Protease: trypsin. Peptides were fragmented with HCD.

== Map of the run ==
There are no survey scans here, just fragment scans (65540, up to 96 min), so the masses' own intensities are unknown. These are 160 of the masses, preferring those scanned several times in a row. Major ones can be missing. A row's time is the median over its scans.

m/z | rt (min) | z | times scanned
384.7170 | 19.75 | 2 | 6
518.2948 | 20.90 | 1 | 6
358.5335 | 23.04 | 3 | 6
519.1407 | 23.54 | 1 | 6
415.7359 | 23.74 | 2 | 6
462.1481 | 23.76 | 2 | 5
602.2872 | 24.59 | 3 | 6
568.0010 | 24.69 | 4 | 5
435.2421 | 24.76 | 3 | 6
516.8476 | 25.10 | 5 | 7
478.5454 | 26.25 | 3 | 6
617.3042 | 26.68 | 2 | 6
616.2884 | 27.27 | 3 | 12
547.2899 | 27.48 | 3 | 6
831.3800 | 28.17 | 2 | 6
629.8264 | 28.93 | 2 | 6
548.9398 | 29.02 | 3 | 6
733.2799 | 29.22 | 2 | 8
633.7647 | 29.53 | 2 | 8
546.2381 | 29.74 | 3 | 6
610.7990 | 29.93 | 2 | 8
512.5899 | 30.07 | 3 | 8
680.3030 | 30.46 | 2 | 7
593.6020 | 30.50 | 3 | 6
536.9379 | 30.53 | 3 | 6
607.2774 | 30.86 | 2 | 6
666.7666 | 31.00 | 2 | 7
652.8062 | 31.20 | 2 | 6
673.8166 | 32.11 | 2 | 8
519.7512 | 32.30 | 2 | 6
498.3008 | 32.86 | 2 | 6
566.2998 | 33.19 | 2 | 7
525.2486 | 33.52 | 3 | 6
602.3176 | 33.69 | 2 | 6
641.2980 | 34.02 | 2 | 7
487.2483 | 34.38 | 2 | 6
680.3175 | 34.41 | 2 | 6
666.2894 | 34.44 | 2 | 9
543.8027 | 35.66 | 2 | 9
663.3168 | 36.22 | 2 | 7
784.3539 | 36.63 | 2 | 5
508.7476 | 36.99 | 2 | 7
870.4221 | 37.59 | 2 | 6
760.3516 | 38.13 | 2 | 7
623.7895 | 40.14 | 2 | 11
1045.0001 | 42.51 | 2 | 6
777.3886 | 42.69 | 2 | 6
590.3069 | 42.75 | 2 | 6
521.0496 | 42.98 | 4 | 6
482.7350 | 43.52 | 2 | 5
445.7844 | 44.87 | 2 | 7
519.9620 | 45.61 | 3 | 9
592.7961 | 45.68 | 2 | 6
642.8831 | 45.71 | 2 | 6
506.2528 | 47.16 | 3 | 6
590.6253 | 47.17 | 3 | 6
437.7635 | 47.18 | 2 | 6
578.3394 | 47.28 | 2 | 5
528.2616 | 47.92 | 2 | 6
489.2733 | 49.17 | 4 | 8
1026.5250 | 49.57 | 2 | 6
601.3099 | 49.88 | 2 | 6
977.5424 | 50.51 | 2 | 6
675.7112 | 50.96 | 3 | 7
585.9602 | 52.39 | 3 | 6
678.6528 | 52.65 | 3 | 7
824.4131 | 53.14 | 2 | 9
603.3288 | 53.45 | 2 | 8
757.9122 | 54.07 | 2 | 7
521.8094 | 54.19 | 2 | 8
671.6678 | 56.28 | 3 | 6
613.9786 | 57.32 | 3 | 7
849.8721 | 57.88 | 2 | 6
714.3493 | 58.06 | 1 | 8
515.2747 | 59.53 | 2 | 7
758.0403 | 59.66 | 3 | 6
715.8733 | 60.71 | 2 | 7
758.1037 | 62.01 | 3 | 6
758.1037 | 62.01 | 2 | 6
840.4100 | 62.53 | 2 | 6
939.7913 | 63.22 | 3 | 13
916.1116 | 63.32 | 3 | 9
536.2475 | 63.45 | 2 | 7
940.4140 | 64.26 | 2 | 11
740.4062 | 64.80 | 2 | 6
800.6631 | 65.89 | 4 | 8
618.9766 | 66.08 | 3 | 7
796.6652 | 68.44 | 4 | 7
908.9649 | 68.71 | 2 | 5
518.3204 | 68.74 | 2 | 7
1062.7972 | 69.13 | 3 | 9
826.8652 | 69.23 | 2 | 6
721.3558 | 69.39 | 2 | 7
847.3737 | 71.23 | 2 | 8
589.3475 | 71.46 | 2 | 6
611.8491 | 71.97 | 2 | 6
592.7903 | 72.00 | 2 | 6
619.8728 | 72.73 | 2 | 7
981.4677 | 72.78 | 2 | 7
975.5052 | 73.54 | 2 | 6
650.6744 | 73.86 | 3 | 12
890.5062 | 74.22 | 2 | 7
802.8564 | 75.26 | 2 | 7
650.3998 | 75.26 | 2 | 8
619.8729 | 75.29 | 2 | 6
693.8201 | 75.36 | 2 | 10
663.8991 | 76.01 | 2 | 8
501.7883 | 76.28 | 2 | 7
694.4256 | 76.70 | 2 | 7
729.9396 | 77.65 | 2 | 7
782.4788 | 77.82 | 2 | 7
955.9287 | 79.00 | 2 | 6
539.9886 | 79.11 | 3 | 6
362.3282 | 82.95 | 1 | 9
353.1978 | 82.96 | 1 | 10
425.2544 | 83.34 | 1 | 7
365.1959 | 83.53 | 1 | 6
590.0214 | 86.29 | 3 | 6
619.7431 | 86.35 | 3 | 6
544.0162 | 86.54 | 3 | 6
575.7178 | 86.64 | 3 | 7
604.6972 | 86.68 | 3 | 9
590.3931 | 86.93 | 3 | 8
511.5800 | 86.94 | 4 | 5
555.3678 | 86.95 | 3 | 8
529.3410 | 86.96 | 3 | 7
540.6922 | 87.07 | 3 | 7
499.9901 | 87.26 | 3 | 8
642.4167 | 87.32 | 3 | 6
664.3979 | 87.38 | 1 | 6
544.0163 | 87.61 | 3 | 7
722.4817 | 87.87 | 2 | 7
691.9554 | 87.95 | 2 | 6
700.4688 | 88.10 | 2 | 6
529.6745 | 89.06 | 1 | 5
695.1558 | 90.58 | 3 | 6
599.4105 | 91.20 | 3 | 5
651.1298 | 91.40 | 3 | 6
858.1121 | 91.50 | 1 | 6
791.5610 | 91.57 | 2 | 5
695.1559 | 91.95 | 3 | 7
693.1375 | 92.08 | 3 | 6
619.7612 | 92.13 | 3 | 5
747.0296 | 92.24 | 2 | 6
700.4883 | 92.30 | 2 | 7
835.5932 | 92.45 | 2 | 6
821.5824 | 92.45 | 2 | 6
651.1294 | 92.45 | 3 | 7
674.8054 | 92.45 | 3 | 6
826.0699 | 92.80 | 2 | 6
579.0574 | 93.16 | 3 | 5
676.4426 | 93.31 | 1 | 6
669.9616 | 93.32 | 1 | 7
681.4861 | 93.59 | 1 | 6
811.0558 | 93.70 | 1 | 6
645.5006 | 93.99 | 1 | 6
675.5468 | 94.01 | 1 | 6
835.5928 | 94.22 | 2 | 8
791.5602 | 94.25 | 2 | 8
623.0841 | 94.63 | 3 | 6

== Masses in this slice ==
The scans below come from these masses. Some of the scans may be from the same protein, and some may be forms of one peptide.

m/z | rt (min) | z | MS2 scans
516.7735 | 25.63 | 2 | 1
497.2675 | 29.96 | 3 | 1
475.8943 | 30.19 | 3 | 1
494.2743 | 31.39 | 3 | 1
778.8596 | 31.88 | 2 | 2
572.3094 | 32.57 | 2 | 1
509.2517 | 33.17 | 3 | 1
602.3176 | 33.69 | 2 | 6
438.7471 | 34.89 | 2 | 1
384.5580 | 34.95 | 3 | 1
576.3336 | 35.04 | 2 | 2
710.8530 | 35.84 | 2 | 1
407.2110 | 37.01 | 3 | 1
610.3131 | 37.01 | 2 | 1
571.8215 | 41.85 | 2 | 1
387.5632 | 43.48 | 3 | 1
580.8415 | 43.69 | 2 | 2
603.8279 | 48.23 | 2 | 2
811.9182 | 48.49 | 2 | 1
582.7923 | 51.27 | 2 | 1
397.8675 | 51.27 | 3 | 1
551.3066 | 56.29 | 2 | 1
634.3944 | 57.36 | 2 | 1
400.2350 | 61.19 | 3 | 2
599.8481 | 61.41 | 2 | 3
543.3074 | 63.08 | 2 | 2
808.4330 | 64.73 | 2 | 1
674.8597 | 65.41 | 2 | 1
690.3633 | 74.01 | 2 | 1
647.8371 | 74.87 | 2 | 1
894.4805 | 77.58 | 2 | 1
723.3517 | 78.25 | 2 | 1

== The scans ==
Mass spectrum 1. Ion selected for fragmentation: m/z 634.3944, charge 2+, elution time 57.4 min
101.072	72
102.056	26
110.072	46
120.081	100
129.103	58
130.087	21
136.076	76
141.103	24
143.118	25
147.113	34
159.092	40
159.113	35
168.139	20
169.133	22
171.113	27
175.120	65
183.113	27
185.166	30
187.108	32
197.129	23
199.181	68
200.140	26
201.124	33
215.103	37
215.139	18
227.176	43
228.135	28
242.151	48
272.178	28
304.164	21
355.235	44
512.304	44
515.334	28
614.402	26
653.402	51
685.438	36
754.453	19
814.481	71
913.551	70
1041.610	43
Best match: IIQVEAVQLVR, probability 0.50; or ILQVEAVQLVR, probability 0.50
Mass alone cannot separate the I and L versions.
Annotated peaks (top candidate):
101.07  imm(Q)
102.06  imm(E)
175.12  y1
199.18  a2
227.18  b2
355.24  b3
512.30  y9-H2O 2+
515.33  y4
614.40  y5
685.44  y6
814.48  y7
913.55  y8
1041.61  y9

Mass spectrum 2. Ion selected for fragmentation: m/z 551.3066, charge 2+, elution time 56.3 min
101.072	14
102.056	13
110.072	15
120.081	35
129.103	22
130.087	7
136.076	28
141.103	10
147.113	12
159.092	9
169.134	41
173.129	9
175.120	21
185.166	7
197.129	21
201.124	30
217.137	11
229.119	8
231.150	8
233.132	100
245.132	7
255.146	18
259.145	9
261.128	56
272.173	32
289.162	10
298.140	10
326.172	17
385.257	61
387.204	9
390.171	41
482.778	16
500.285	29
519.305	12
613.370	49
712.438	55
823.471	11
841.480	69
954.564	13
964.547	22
Best match: M[+15.9949]LEILDVPR, probability 0.99
Annotated peaks:
102.06  imm(E)
175.12  y1
197.13  b2-CH4SO
201.12  internal-LD-CO
229.12  internal-LD
233.13  a2
255.15  y2-NH3
261.13  b2
272.17  y2
326.17  b3-CH4SO
390.17  b3
519.31  parent-CH4SO 2+
712.44  y6
823.47  y7-H2O
841.48  y7
954.56  y8

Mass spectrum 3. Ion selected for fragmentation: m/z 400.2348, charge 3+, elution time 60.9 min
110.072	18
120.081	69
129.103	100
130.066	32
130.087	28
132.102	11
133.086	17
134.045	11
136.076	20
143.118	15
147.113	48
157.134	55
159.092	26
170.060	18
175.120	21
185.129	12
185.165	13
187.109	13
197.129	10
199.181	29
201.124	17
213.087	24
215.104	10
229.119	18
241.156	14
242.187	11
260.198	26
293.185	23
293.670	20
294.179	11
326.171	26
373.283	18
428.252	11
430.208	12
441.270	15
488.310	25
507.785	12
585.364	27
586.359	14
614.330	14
Best match: ALKDWPDLIK, probability 0.50; or ALKDWPDLLK, probability 0.50
Mass alone cannot separate the I and L versions.
Annotated peaks (top candidate):
129.10  y1-H2O
130.09  y1-NH3
147.11  y1
157.13  a2
159.09  imm(W)
185.13  b2
242.19  y2-H2O
260.20  y2
293.19  y5 2+
326.17  internal-PDL
373.28  y3
428.25  b4
430.21  internal-KDW
488.31  y4
507.79  y8 2+
585.36  y5
614.33  b5

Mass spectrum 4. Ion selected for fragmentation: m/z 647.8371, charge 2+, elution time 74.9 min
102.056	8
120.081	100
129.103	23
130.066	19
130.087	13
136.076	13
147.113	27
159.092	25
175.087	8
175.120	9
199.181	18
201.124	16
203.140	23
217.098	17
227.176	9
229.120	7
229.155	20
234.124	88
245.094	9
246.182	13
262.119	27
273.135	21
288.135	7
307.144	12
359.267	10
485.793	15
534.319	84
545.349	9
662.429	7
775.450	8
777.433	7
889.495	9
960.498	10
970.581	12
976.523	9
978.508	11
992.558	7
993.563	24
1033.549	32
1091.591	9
Best match: GTFGSGWGWLVK, probability 0.85
Annotated peaks:
120.08  imm(F)
129.10  y1-H2O
130.09  y1-NH3
147.11  y1
159.09  imm(W)
229.16  y2-NH3
246.18  y2
288.14  b3-H2O
359.27  y3
545.35  y4

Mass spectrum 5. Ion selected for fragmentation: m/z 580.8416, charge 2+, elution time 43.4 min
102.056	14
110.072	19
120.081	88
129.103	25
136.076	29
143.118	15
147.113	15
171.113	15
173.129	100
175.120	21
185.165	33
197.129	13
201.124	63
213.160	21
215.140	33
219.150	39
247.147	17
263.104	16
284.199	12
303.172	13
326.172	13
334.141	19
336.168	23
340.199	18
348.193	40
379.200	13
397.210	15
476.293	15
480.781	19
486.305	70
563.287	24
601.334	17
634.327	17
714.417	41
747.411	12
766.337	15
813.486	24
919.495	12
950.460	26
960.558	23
Best match: SLFVIDPNKK, probability 0.99
Annotated peaks:
120.08  imm(F)
129.10  y1-H2O
147.11  y1
173.13  a2
185.17  internal-VI-CO
201.12  b2
213.16  internal-VI
219.15  internal-FV-CO
247.15  internal-FV
326.17  internal-IDP
340.20  internal-PNK
348.19  b3
480.78  y8 2+
486.31  y4
601.33  y5
714.42  y6
813.49  y7
960.56  y8
Likely interfering peptide: EITALAPSTMK (2+, m/z 581.32): y3 379.20, y5 563.29, y6 634.33, y7 747.41, y9 919.50

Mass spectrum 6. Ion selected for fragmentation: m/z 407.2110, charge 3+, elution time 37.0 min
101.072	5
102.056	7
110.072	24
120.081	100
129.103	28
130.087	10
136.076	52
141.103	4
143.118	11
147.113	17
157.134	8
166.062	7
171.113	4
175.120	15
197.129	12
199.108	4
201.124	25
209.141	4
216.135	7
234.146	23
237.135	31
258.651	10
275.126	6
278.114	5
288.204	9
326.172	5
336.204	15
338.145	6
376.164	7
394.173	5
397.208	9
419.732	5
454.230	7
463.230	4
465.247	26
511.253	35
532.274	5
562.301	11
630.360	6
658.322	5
Best match: VHVEPFGGYSK, probability 0.99
Annotated peaks:
102.06  imm(E)
110.07  imm(H)
120.08  imm(F)
129.10  y1-H2O
130.09  y1-NH3
136.08  imm(Y)
147.11  y1
199.11  y3 2+
209.14  a2
216.14  y2-H2O
234.15  y2
237.14  b2
278.11  internal-GGY
326.17  internal-VEP
336.20  b3
397.21  y3
454.23  y4
463.23  internal-HVEP
465.25  b4
511.25  y5
562.30  b5
658.32  y6

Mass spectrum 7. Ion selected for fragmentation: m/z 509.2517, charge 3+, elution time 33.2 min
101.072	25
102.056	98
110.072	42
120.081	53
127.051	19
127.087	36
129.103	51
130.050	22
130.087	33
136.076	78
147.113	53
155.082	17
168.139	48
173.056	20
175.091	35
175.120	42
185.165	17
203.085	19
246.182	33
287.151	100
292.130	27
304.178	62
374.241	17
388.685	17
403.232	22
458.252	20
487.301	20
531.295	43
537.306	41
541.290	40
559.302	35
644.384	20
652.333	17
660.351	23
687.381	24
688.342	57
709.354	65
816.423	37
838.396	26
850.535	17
Best match: FRPGTEEGDYQVK, probability 0.99
Annotated peaks:
101.07  imm(Q)
102.06  imm(E)
120.08  imm(F)
127.09  internal-PG-CO
129.10  y1-H2O
130.09  y1-NH3
136.08  imm(Y)
147.11  y1
155.08  internal-PG
173.06  internal-GD
246.18  y2
287.15  b2-NH3
292.13  internal-YQ
304.18  b2
374.24  y3
458.25  b4
537.31  y4
541.29  b5-H2O
559.30  b5
652.33  y5
660.35  a6
688.34  b6
709.35  y6
838.40  y7

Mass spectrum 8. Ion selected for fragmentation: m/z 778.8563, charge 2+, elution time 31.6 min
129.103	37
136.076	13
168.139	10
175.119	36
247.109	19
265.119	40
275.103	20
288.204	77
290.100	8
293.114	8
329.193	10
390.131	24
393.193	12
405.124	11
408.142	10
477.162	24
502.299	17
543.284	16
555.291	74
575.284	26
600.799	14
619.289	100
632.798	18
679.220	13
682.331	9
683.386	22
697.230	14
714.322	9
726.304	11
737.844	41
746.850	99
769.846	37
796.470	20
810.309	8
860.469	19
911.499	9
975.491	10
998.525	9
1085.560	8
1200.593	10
Best match: EYDSSDLKPEAM[+15.9949]R, probability 0.99
Annotated peaks:
136.08  imm(Y)
175.12  y1
265.12  a2
275.10  b2-H2O
290.10  internal-DSS
293.11  b2
329.19  y3-CH4SO
390.13  b3-H2O
393.19  y3
405.12  internal-DSSD
408.14  b3
477.16  b4-H2O
543.28  y10-CH4SO 2+
555.29  y5-CH4SO
575.28  y10 2+
600.80  y11-CH4SO 2+
619.29  y5
632.80  y11 2+
679.22  b6-H2O
683.39  y6-CH4SO
697.23  b6
746.85  parent-CH4SO 2+
769.85  parent-H2O 2+
796.47  y7-CH4SO
860.47  y7
911.50  y8-CH4SO
975.49  y8
998.53  y9-CH4SO
1085.56  y10-CH4SO
1200.59  y11-CH4SO

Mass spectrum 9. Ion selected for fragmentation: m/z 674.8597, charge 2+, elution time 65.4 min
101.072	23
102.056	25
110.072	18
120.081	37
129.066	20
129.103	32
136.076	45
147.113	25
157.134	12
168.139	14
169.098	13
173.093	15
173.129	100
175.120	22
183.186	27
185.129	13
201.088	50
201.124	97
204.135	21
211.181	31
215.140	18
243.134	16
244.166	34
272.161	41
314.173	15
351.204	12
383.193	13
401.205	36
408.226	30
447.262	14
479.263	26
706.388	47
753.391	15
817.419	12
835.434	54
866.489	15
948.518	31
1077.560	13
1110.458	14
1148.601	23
Best match: SLAEIEGGIAGFGK, probability 0.99
Annotated peaks:
101.07  internal-AG-CO
102.06  imm(E)
120.08  imm(F)
129.07  internal-AG
129.10  y1-H2O
147.11  y1
157.13  internal-LA-CO
173.09  internal-AE-CO
173.13  a2
185.13  internal-LA
201.09  internal-AE
201.12  b2
204.14  y2
215.14  internal-EI-CO
243.13  internal-EI
244.17  a3
272.16  b3
314.17  internal-LAE
351.20  y3
383.19  b4-H2O
401.21  b4
408.23  y4
479.26  y5
706.39  y8
817.42  y9-H2O
835.43  y9
948.52  y10
1077.56  y11
1148.60  y12

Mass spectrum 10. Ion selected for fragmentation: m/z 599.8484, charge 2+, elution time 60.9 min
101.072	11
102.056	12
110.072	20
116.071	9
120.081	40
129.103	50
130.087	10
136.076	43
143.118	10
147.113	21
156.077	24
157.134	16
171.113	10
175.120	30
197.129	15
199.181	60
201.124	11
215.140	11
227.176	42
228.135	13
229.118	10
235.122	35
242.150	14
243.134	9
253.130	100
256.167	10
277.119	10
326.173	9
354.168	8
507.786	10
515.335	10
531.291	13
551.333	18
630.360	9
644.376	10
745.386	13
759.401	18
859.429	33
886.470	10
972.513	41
Best match: ALKDWPDLIK, probability 0.45; or ALKDWPDLLK, probability 0.45
Mass alone cannot separate the I and L versions.
Annotated peaks (top candidate):
129.10  y1-H2O
130.09  y1-NH3
147.11  y1
157.13  a2
507.79  y8 2+
886.47  y7

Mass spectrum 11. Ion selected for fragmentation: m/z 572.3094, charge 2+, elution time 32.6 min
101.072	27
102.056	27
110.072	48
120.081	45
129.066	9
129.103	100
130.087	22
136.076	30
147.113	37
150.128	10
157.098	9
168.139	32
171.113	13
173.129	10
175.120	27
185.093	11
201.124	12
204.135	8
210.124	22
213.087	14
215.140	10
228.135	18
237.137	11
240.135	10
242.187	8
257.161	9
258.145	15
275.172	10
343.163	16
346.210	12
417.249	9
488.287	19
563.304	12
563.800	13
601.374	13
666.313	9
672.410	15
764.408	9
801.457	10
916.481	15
Best match: [+27.9949]-KADEALAAAQK, probability 0.90
Annotated peaks:
101.07  imm(Q)
102.06  imm(E)
129.10  a1
130.09  y1-NH3
147.11  y1
157.10  b1
210.12  b2-H2O
228.14  b2
257.16  y2-H2O
258.15  y2-NH3
275.17  y2
343.16  b3
346.21  y3
417.25  y4
488.29  y5
563.30  parent-H2O 2+
563.80  parent-NH3 2+
601.37  y6
672.41  y7
801.46  y8
916.48  y9

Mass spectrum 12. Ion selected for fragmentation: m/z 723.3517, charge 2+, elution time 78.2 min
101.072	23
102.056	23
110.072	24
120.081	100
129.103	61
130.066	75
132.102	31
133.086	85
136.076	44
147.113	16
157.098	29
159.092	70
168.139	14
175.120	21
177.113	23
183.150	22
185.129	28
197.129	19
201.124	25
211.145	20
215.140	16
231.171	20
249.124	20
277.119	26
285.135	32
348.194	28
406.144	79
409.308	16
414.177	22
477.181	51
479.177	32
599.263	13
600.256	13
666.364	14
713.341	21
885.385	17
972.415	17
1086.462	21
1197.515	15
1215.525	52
Best match: FHEWLGDSWGVL, probability 0.99
Annotated peaks:
102.06  imm(E)
110.07  imm(H)
120.08  imm(F)
132.10  y1
159.09  imm(W)
231.17  y2
285.14  b2
414.18  b3
599.26  b10-H2O 2+
600.26  b4
713.34  b5
885.39  b7
972.42  b8
1197.52  b10-H2O
1215.53  b10

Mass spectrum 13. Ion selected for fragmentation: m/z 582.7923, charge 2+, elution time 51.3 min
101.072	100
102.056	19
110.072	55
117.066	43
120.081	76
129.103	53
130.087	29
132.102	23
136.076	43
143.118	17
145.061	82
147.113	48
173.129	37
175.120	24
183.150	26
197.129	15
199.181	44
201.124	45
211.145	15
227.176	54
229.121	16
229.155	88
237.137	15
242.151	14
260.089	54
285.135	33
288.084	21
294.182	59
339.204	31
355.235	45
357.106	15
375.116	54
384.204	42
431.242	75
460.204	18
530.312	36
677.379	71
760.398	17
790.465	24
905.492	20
Best match: SGDDLFVHFK, probability 0.99
Annotated peaks:
110.07  imm(H)
117.07  a2
120.08  imm(F)
129.10  y1-H2O
130.09  y1-NH3
145.06  b2
147.11  y1
201.12  internal-DL-CO
229.12  internal-DL
237.14  internal-VH
260.09  b3
285.14  internal-HF
288.08  internal-GDD
294.18  y2
357.11  b4-H2O
375.12  b4
384.20  internal-FVH
431.24  y3
530.31  y4
677.38  y5
790.47  y6
905.49  y7

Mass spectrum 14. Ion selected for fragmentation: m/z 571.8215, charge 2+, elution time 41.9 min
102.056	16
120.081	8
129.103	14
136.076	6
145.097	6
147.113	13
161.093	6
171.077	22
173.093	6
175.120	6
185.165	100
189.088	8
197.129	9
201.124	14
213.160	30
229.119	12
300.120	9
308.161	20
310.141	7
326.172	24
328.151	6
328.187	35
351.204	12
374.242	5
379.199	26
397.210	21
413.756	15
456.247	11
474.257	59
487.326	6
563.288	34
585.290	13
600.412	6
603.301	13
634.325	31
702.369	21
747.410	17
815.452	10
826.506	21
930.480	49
Best match: VLDIVQ[+0.9840]PTEK, probability 0.99
Annotated peaks:
102.06  imm(E)
129.10  y1-H2O
147.11  y1
185.17  a2
201.12  internal-LD-CO
213.16  b2
229.12  internal-LD
310.14  internal-Q[+0.9840]PT-H2O
326.17  internal-VQ[+0.9840]P
328.15  internal-Q[+0.9840]PT
328.19  b3
456.25  y4-H2O
474.26  y4
585.29  y5-H2O
603.30  y5
702.37  y6
815.45  y7
930.48  y8

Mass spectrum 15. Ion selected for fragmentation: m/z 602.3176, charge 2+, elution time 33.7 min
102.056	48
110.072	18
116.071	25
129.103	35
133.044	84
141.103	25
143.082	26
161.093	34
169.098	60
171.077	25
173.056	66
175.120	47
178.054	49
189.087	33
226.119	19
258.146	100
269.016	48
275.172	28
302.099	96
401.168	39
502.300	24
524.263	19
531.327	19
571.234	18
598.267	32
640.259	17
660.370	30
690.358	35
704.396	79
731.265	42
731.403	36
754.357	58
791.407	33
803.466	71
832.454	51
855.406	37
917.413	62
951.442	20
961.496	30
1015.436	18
Best match: GDEVVTTGGIAGK, probability 0.99
Annotated peaks:
102.06  imm(E)
129.10  y1-H2O
173.06  b2
258.15  y3-NH3
275.17  y3
302.10  b3
401.17  b4
502.30  y6
704.40  y8
803.47  y9

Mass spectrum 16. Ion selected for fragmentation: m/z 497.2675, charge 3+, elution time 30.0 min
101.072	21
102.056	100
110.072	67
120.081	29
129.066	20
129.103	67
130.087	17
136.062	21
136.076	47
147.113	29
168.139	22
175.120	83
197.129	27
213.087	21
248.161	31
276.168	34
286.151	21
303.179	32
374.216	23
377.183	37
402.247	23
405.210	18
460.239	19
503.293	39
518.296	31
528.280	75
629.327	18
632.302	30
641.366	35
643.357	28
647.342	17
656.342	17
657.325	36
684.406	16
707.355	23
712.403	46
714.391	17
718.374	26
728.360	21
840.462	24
Best match: IREEIAAGM[+15.9949]TVQR, probability 0.99
Annotated peaks:
101.07  imm(Q)
102.06  imm(E)
175.12  y1
286.15  y2-NH3
303.18  y2
402.25  y3
503.29  y4
528.28  b4
641.37  b5
643.36  y6-CH4SO
684.41  a6
707.36  y6
712.40  b6
714.39  y7-CH4SO
840.46  b8

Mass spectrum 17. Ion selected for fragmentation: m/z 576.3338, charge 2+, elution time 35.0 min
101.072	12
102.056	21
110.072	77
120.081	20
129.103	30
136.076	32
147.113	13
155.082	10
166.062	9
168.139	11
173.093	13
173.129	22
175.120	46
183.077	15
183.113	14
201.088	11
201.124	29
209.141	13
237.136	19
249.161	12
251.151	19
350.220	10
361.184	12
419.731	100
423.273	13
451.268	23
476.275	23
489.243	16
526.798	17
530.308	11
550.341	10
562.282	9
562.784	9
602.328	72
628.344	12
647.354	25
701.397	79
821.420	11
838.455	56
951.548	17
Best match: VTIHVLQGER, probability 0.99
Annotated peaks:
101.07  imm(Q)
102.06  imm(E)
110.07  imm(H)
173.13  a2
175.12  y1
183.11  b2-H2O
201.12  b2
209.14  internal-HV-CO
237.14  internal-HV
251.15  internal-IH
350.22  internal-IHV
361.18  y3
419.73  y7 2+
423.27  a4
451.27  b4
476.28  y8 2+
489.24  y4
526.80  y9 2+
550.34  b5
602.33  y5
701.40  y6
838.46  y7
951.55  y8

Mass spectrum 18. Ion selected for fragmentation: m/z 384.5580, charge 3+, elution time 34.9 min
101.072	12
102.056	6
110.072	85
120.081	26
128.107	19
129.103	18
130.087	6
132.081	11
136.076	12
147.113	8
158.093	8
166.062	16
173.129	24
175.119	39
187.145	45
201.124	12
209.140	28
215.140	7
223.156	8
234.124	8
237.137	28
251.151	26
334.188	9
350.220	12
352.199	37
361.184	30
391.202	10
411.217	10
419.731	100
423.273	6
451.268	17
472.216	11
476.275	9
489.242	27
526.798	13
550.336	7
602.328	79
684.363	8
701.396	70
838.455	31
The same neutral mass as scan 17, at another charge and at about the same time. Shared peaks include that scan's y3, y4, y5, y6, y7, y7 2+, y8 2+ and y9 2+.
Best match: VTIHVLQGER, probability 0.99
Annotated peaks:
101.07  imm(Q)
102.06  imm(E)
110.07  imm(H)
158.09  y1-NH3
173.13  a2
175.12  y1
187.15  internal-TI-CO
201.12  b2
209.14  internal-HV-CO
215.14  internal-TI
223.16  internal-IH-CO
237.14  internal-HV
251.15  internal-IH
334.19  internal-TIH-H2O
350.22  internal-IHV
352.20  internal-TIH
361.18  y3
411.22  y7-NH3 2+
419.73  y7 2+
423.27  a4
451.27  b4
472.22  y4-NH3
476.28  y8 2+
489.24  y4
526.80  y9 2+
550.34  b5
602.33  y5
684.36  y6-NH3
701.40  y6
838.46  y7

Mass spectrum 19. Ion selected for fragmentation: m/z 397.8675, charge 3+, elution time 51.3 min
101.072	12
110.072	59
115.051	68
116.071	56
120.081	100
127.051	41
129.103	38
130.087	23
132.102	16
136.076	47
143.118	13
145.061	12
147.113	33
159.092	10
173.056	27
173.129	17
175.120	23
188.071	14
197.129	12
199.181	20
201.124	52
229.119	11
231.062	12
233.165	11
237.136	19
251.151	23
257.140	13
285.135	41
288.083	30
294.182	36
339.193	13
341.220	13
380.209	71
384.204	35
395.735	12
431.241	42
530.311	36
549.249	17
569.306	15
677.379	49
Best match: GGGDDLFVHFK, probability 0.99
Annotated peaks:
110.07  imm(H)
115.05  b2
120.08  imm(F)
129.10  y1-H2O
130.09  y1-NH3
145.06  internal-GD-CO
147.11  y1
173.06  internal-GD
201.12  internal-DL-CO
229.12  internal-DL
231.06  internal-DD
237.14  internal-VH
257.14  internal-HF-CO
285.14  internal-HF
288.08  internal-GDD
294.18  y2
339.19  y5 2+
384.20  internal-FVH
395.74  y6 2+
431.24  y3
530.31  y4
677.38  y5

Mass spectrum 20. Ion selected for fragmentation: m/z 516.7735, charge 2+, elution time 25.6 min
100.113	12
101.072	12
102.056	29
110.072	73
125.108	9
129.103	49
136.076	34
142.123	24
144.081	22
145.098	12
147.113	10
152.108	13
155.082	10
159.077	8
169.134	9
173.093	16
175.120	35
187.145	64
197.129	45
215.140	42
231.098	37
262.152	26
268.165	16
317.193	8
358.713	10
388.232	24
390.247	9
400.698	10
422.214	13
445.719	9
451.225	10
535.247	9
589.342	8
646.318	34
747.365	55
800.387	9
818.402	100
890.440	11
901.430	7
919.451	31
Best match: LTATED[+14.0157]AAAR, probability 0.60; or LTATE[+14.0157]DAAAR, probability 0.30
These differ only in where the modification sits.
Annotated peaks (top candidate):
102.06  imm(E)
145.10  internal-TA-CO
155.08  internal-TA-H2O
173.09  internal-TA
175.12  y1
187.15  a2
197.13  b2-H2O
215.14  b2
231.10  internal-TE
268.17  b3-H2O
317.19  y3
388.23  y4
400.70  y8-H2O 2+
451.23  y9-H2O 2+
646.32  y6
747.37  y7
800.39  y8-H2O
818.40  y8
919.45  y9

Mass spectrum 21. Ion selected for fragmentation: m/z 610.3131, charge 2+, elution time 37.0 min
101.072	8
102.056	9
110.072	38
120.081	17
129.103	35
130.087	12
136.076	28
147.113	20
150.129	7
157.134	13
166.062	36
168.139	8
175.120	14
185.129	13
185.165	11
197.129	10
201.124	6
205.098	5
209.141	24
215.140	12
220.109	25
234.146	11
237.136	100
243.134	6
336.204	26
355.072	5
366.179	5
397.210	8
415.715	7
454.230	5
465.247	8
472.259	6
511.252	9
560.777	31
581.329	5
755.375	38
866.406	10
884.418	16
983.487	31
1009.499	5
Same neutral mass as scan 6, in a different charge state and at about the same time. Recurring here: that scan's b2, b3, b4, y1, y2, y3, y4 and y5.
Best match: VHVEPFGGYSK, probability 0.99
Annotated peaks:
102.06  imm(E)
110.07  imm(H)
120.08  imm(F)
129.10  y1-H2O
130.09  y1-NH3
136.08  imm(Y)
147.11  y1
205.10  internal-FG
209.14  a2
234.15  y2
237.14  b2
336.20  b3
366.18  internal-HVE
397.21  y3
454.23  y4
465.25  b4
511.25  y5
560.78  y10 2+
755.38  y7
866.41  y8-H2O
884.42  y8
983.49  y9

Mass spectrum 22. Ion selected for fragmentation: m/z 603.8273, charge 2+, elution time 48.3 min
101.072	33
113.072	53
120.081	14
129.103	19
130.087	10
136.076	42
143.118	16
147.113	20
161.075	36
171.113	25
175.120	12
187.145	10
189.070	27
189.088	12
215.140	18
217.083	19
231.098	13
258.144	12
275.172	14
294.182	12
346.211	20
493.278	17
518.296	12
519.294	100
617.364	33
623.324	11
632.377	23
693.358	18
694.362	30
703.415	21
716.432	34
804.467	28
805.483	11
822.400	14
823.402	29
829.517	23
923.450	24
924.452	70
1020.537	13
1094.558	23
Best match: VSDVLAEAFQK, probability 0.90
Annotated peaks:
101.07  imm(Q)
120.08  imm(F)
129.10  y1-H2O
130.09  y1-NH3
147.11  y1
258.14  y2-NH3
275.17  y2
493.28  y4
693.36  y6
1020.54  y9

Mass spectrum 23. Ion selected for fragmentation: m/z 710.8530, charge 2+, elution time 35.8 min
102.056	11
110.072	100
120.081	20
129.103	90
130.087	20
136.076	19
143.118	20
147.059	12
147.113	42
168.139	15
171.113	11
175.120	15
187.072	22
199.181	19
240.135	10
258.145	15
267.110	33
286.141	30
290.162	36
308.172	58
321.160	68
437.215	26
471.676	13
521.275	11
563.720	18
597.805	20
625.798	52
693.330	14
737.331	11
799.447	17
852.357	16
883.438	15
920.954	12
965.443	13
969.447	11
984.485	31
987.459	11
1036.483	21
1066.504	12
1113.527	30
Best match: GEVVALDSSTGEEK, probability 0.90
Annotated peaks:
102.06  imm(E)
129.10  y1-H2O
130.09  y1-NH3
147.11  y1
187.07  b2
258.15  a3
286.14  b3
737.33  y7
852.36  y8
965.44  y9
1036.48  y10

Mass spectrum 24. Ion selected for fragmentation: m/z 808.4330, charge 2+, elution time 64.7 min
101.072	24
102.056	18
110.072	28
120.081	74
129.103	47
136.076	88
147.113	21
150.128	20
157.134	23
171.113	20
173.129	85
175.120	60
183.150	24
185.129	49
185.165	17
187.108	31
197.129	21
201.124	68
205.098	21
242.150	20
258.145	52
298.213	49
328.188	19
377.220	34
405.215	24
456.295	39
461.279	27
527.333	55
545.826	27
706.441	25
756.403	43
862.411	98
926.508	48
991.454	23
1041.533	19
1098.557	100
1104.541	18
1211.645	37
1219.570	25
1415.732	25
Best match: TVGFLGDGINDAPALR, probability 0.99
Annotated peaks:
120.08  imm(F)
157.13  internal-AL-CO
171.11  internal-LG
173.13  a2
175.12  y1
185.13  internal-AL
201.12  b2
205.10  internal-GF
258.15  b3
377.22  a4
405.22  b4
456.30  y4
527.33  y5
756.40  y7
926.51  y9
1041.53  y10
1098.56  y11
1211.65  y12
1415.73  y14

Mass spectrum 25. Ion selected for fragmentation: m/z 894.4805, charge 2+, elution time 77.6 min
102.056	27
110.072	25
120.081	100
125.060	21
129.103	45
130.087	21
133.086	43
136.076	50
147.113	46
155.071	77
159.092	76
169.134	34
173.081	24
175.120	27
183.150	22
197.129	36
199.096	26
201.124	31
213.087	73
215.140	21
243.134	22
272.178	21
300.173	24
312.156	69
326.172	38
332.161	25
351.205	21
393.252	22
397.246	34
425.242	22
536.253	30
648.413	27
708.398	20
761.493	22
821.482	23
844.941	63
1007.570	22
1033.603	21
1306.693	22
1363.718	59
Best match: VPDIGSGEGEVIELFVK, probability 0.99
Annotated peaks:
102.06  imm(E)
120.08  imm(F)
129.10  y1-H2O
130.09  y1-NH3
147.11  y1
169.13  a2
197.13  b2
312.16  b3
326.17  internal-PDI
393.25  y3
397.25  a4
425.24  b4
844.94  y16 2+
1033.60  y9
1306.69  y12
1363.72  y13

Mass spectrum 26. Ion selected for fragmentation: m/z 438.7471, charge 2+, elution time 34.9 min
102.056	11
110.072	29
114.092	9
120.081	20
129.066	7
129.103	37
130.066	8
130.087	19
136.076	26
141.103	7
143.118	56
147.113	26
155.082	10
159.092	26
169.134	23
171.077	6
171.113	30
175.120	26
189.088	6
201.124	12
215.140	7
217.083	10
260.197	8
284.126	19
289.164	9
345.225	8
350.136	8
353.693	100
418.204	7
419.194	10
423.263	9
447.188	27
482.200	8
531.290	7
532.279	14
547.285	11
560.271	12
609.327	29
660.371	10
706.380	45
Best match: VAPGEYLK, probability 0.99
Annotated peaks:
102.06  imm(E)
129.10  y1-H2O
130.09  y1-NH3
136.08  imm(Y)
143.12  a2
147.11  y1
155.08  internal-PG
171.11  b2
260.20  y2
284.13  internal-PGE
350.14  internal-GEY
353.69  y6 2+
423.26  y3
447.19  internal-PGEY
560.27  internal-PGEYL
609.33  y5
706.38  y6

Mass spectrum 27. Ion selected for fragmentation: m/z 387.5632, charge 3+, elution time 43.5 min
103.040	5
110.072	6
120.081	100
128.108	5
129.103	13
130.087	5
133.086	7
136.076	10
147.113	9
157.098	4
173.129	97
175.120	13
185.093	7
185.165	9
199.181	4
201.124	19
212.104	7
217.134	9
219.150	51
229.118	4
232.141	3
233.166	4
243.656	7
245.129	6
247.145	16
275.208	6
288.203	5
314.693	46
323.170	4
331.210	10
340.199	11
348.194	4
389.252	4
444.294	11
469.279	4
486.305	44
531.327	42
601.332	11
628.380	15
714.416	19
Same neutral mass as scan 5, in a different charge state and at about the same time. Shared peaks include scan 5's b2, b3, y1, y4, y5 and y6.
Best match: SLFVIDPNKK, probability 0.99
Annotated peaks:
120.08  imm(F)
129.10  y1-H2O
130.09  y1-NH3
147.11  y1
173.13  a2
201.12  b2
212.10  internal-PN
219.15  internal-FV-CO
229.12  internal-ID
243.66  y4 2+
247.15  internal-FV
275.21  y2
340.20  internal-PNK
348.19  b3
389.25  y3
469.28  y4-NH3
486.31  y4
601.33  y5
714.42  y6

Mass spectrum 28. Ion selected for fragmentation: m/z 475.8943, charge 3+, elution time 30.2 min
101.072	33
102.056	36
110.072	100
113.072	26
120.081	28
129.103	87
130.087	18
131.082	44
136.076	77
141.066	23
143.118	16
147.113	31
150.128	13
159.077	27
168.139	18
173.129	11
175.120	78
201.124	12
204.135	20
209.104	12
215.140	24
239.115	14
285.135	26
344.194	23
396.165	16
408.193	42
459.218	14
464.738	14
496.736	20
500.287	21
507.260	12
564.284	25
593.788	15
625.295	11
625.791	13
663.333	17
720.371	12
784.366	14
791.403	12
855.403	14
Best match: GTQFHAGYGVGM[+15.9949]GK, probability 0.99
Annotated peaks:
101.07  imm(Q)
110.07  imm(H)
120.08  imm(F)
129.10  y1-H2O
130.09  y1-NH3
131.08  a2
136.08  imm(Y)
141.07  b2-H2O
147.11  y1
159.08  b2
204.14  y2
209.10  internal-HA
285.14  internal-FH
344.19  y4-CH4SO
408.19  y4
464.74  y10-CH4SO 2+
496.74  y10 2+
500.29  y6-CH4SO
507.26  y5
564.28  y6
625.79  y12-NH3 2+
720.37  y8-CH4SO
784.37  y8
791.40  y9-CH4SO
855.40  y9

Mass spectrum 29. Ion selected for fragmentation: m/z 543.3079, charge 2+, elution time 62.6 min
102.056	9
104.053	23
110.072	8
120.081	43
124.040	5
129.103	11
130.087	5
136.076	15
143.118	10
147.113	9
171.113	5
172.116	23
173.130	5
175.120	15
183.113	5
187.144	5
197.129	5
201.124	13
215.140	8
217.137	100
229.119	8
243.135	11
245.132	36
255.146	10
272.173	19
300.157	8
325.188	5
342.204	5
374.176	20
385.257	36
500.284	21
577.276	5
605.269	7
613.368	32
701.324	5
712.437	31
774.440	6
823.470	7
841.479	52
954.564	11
Against scan 2, this peptide measures about 16.00 Da lighter. Shared peaks include that scan's y1, y2, y6, y7 and y8. Moved by the same mass: scan 2's b2 to 245.13, b3 to 374.18.
Best match: MLEILDVPR, probability 0.99
Annotated peaks:
102.06  imm(E)
104.05  imm(M)
175.12  y1
197.13  internal-VP
201.12  internal-LD-CO
215.14  internal-LE-CO
217.14  a2
229.12  internal-LD
243.14  internal-LE
245.13  b2
255.15  y2-NH3
272.17  y2
342.20  internal-ILD
374.18  b3
712.44  y6
823.47  y7-H2O
841.48  y7
954.56  y8

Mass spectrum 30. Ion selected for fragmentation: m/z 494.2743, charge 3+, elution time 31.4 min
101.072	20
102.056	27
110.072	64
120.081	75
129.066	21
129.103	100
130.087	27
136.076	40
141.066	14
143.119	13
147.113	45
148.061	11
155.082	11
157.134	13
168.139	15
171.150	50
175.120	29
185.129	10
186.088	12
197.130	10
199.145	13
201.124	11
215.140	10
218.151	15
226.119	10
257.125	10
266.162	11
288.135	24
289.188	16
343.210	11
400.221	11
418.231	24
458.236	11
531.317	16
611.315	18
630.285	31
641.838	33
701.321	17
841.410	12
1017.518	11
Best match: VVHKEEDLIEAAK, probability 0.99
Annotated peaks:
102.06  imm(E)
110.07  imm(H)
129.10  y1-H2O
130.09  y1-NH3
147.11  y1
171.15  a2
199.15  b2
201.12  y2-NH3
218.15  y2
266.16  y5 2+
289.19  y3
400.22  y4-H2O
418.23  y4
531.32  y5
641.84  y11 2+
1017.52  y9

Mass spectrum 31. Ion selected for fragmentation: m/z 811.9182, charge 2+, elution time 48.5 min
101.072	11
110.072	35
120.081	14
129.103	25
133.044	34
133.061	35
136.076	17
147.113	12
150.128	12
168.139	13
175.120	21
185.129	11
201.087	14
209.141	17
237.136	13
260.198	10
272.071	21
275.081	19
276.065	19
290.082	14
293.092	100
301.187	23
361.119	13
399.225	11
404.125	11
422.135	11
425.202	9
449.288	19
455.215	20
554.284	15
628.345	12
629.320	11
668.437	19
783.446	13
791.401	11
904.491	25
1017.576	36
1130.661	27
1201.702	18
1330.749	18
Best match: VIVHPATGEIIAEC[+57.0215]N, probability 0.50; or VIVHPATGEILAEC[+57.0215]N, probability 0.50
Mass alone cannot separate the I and L versions.
Annotated peaks (top candidate):
110.07  imm(H)
133.04  imm(C(cam))
133.06  y1
185.13  internal-IA
201.09  internal-AE
209.14  internal-VH-CO
237.14  internal-VH
272.07  internal-EC[+57.0215]-H2O
275.08  y2-H2O
276.07  y2-NH3
290.08  internal-EC[+57.0215]
293.09  y2
361.12  internal-AEC[+57.0215]
404.13  y3-H2O
422.14  y3
449.29  b4
904.49  b9
1017.58  b10
1130.66  b11
1201.70  b12
1330.75  b13

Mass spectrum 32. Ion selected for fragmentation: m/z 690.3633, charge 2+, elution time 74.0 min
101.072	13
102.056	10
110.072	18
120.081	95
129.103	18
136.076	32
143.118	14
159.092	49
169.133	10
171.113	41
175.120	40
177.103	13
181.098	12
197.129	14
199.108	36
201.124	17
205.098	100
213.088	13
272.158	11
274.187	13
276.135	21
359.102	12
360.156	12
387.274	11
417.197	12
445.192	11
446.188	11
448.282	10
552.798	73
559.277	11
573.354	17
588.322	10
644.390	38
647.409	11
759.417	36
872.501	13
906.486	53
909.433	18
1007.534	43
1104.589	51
Best match: FGAPTFDAWIVR, probability 0.99
Annotated peaks:
120.08  imm(F)
159.09  imm(W)
171.11  internal-PT-CO
175.12  y1
177.10  a2
181.10  internal-PT-H2O
199.11  internal-PT
205.10  b2
274.19  y2
276.14  b3
387.27  y3
552.80  y9 2+
573.35  y4
588.32  y10 2+
644.39  y5
759.42  y6
906.49  y7
1007.53  y8
1104.59  y9

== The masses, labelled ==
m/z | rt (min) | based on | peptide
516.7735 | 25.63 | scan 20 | LTATED[+14.0157]AAAR (site uncertain)
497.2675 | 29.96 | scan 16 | IREEIAAGM[+15.9949]TVQR
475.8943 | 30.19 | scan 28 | GTQFHAGYGVGM[+15.9949]GK
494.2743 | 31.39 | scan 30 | VVHKEEDLIEAAK
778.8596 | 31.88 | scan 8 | EYDSSDLKPEAM[+15.9949]R
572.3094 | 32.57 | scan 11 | [+27.9949]-KADEALAAAQK
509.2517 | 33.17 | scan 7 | FRPGTEEGDYQVK
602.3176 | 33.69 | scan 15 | GDEVVTTGGIAGK
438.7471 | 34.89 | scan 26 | VAPGEYLK
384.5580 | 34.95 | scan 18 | VTIHVLQGER
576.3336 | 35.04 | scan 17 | VTIHVLQGER
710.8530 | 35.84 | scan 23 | GEVVALDSSTGEEK
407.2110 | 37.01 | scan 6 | VHVEPFGGYSK
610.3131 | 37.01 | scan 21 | VHVEPFGGYSK
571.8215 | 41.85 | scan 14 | VLDIVQ[+0.9840]PTEK
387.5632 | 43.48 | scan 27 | SLFVIDPNKK
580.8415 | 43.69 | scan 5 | SLFVIDPNKK
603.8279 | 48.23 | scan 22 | VSDVLAEAFQK
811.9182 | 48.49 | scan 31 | VIVHPATGEIIAEC[+57.0215]N (I or L uncertain)
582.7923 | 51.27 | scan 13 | SGDDLFVHFK
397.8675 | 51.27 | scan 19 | GGGDDLFVHFK
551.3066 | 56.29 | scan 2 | M[+15.9949]LEILDVPR
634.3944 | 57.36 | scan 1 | IIQVEAVQLVR (I or L uncertain)
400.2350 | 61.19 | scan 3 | ALKDWPDLIK (I or L uncertain)
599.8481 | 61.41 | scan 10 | ALKDWPDLIK (I or L uncertain)
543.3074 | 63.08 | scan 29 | MLEILDVPR
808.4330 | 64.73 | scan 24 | TVGFLGDGINDAPALR
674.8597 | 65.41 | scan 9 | SLAEIEGGIAGFGK
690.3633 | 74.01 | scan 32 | FGAPTFDAWIVR
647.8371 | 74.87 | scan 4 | GTFGSGWGWLVK
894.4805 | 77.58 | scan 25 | VPDIGSGEGEVIELFVK
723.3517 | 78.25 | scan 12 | FHEWLGDSWGVL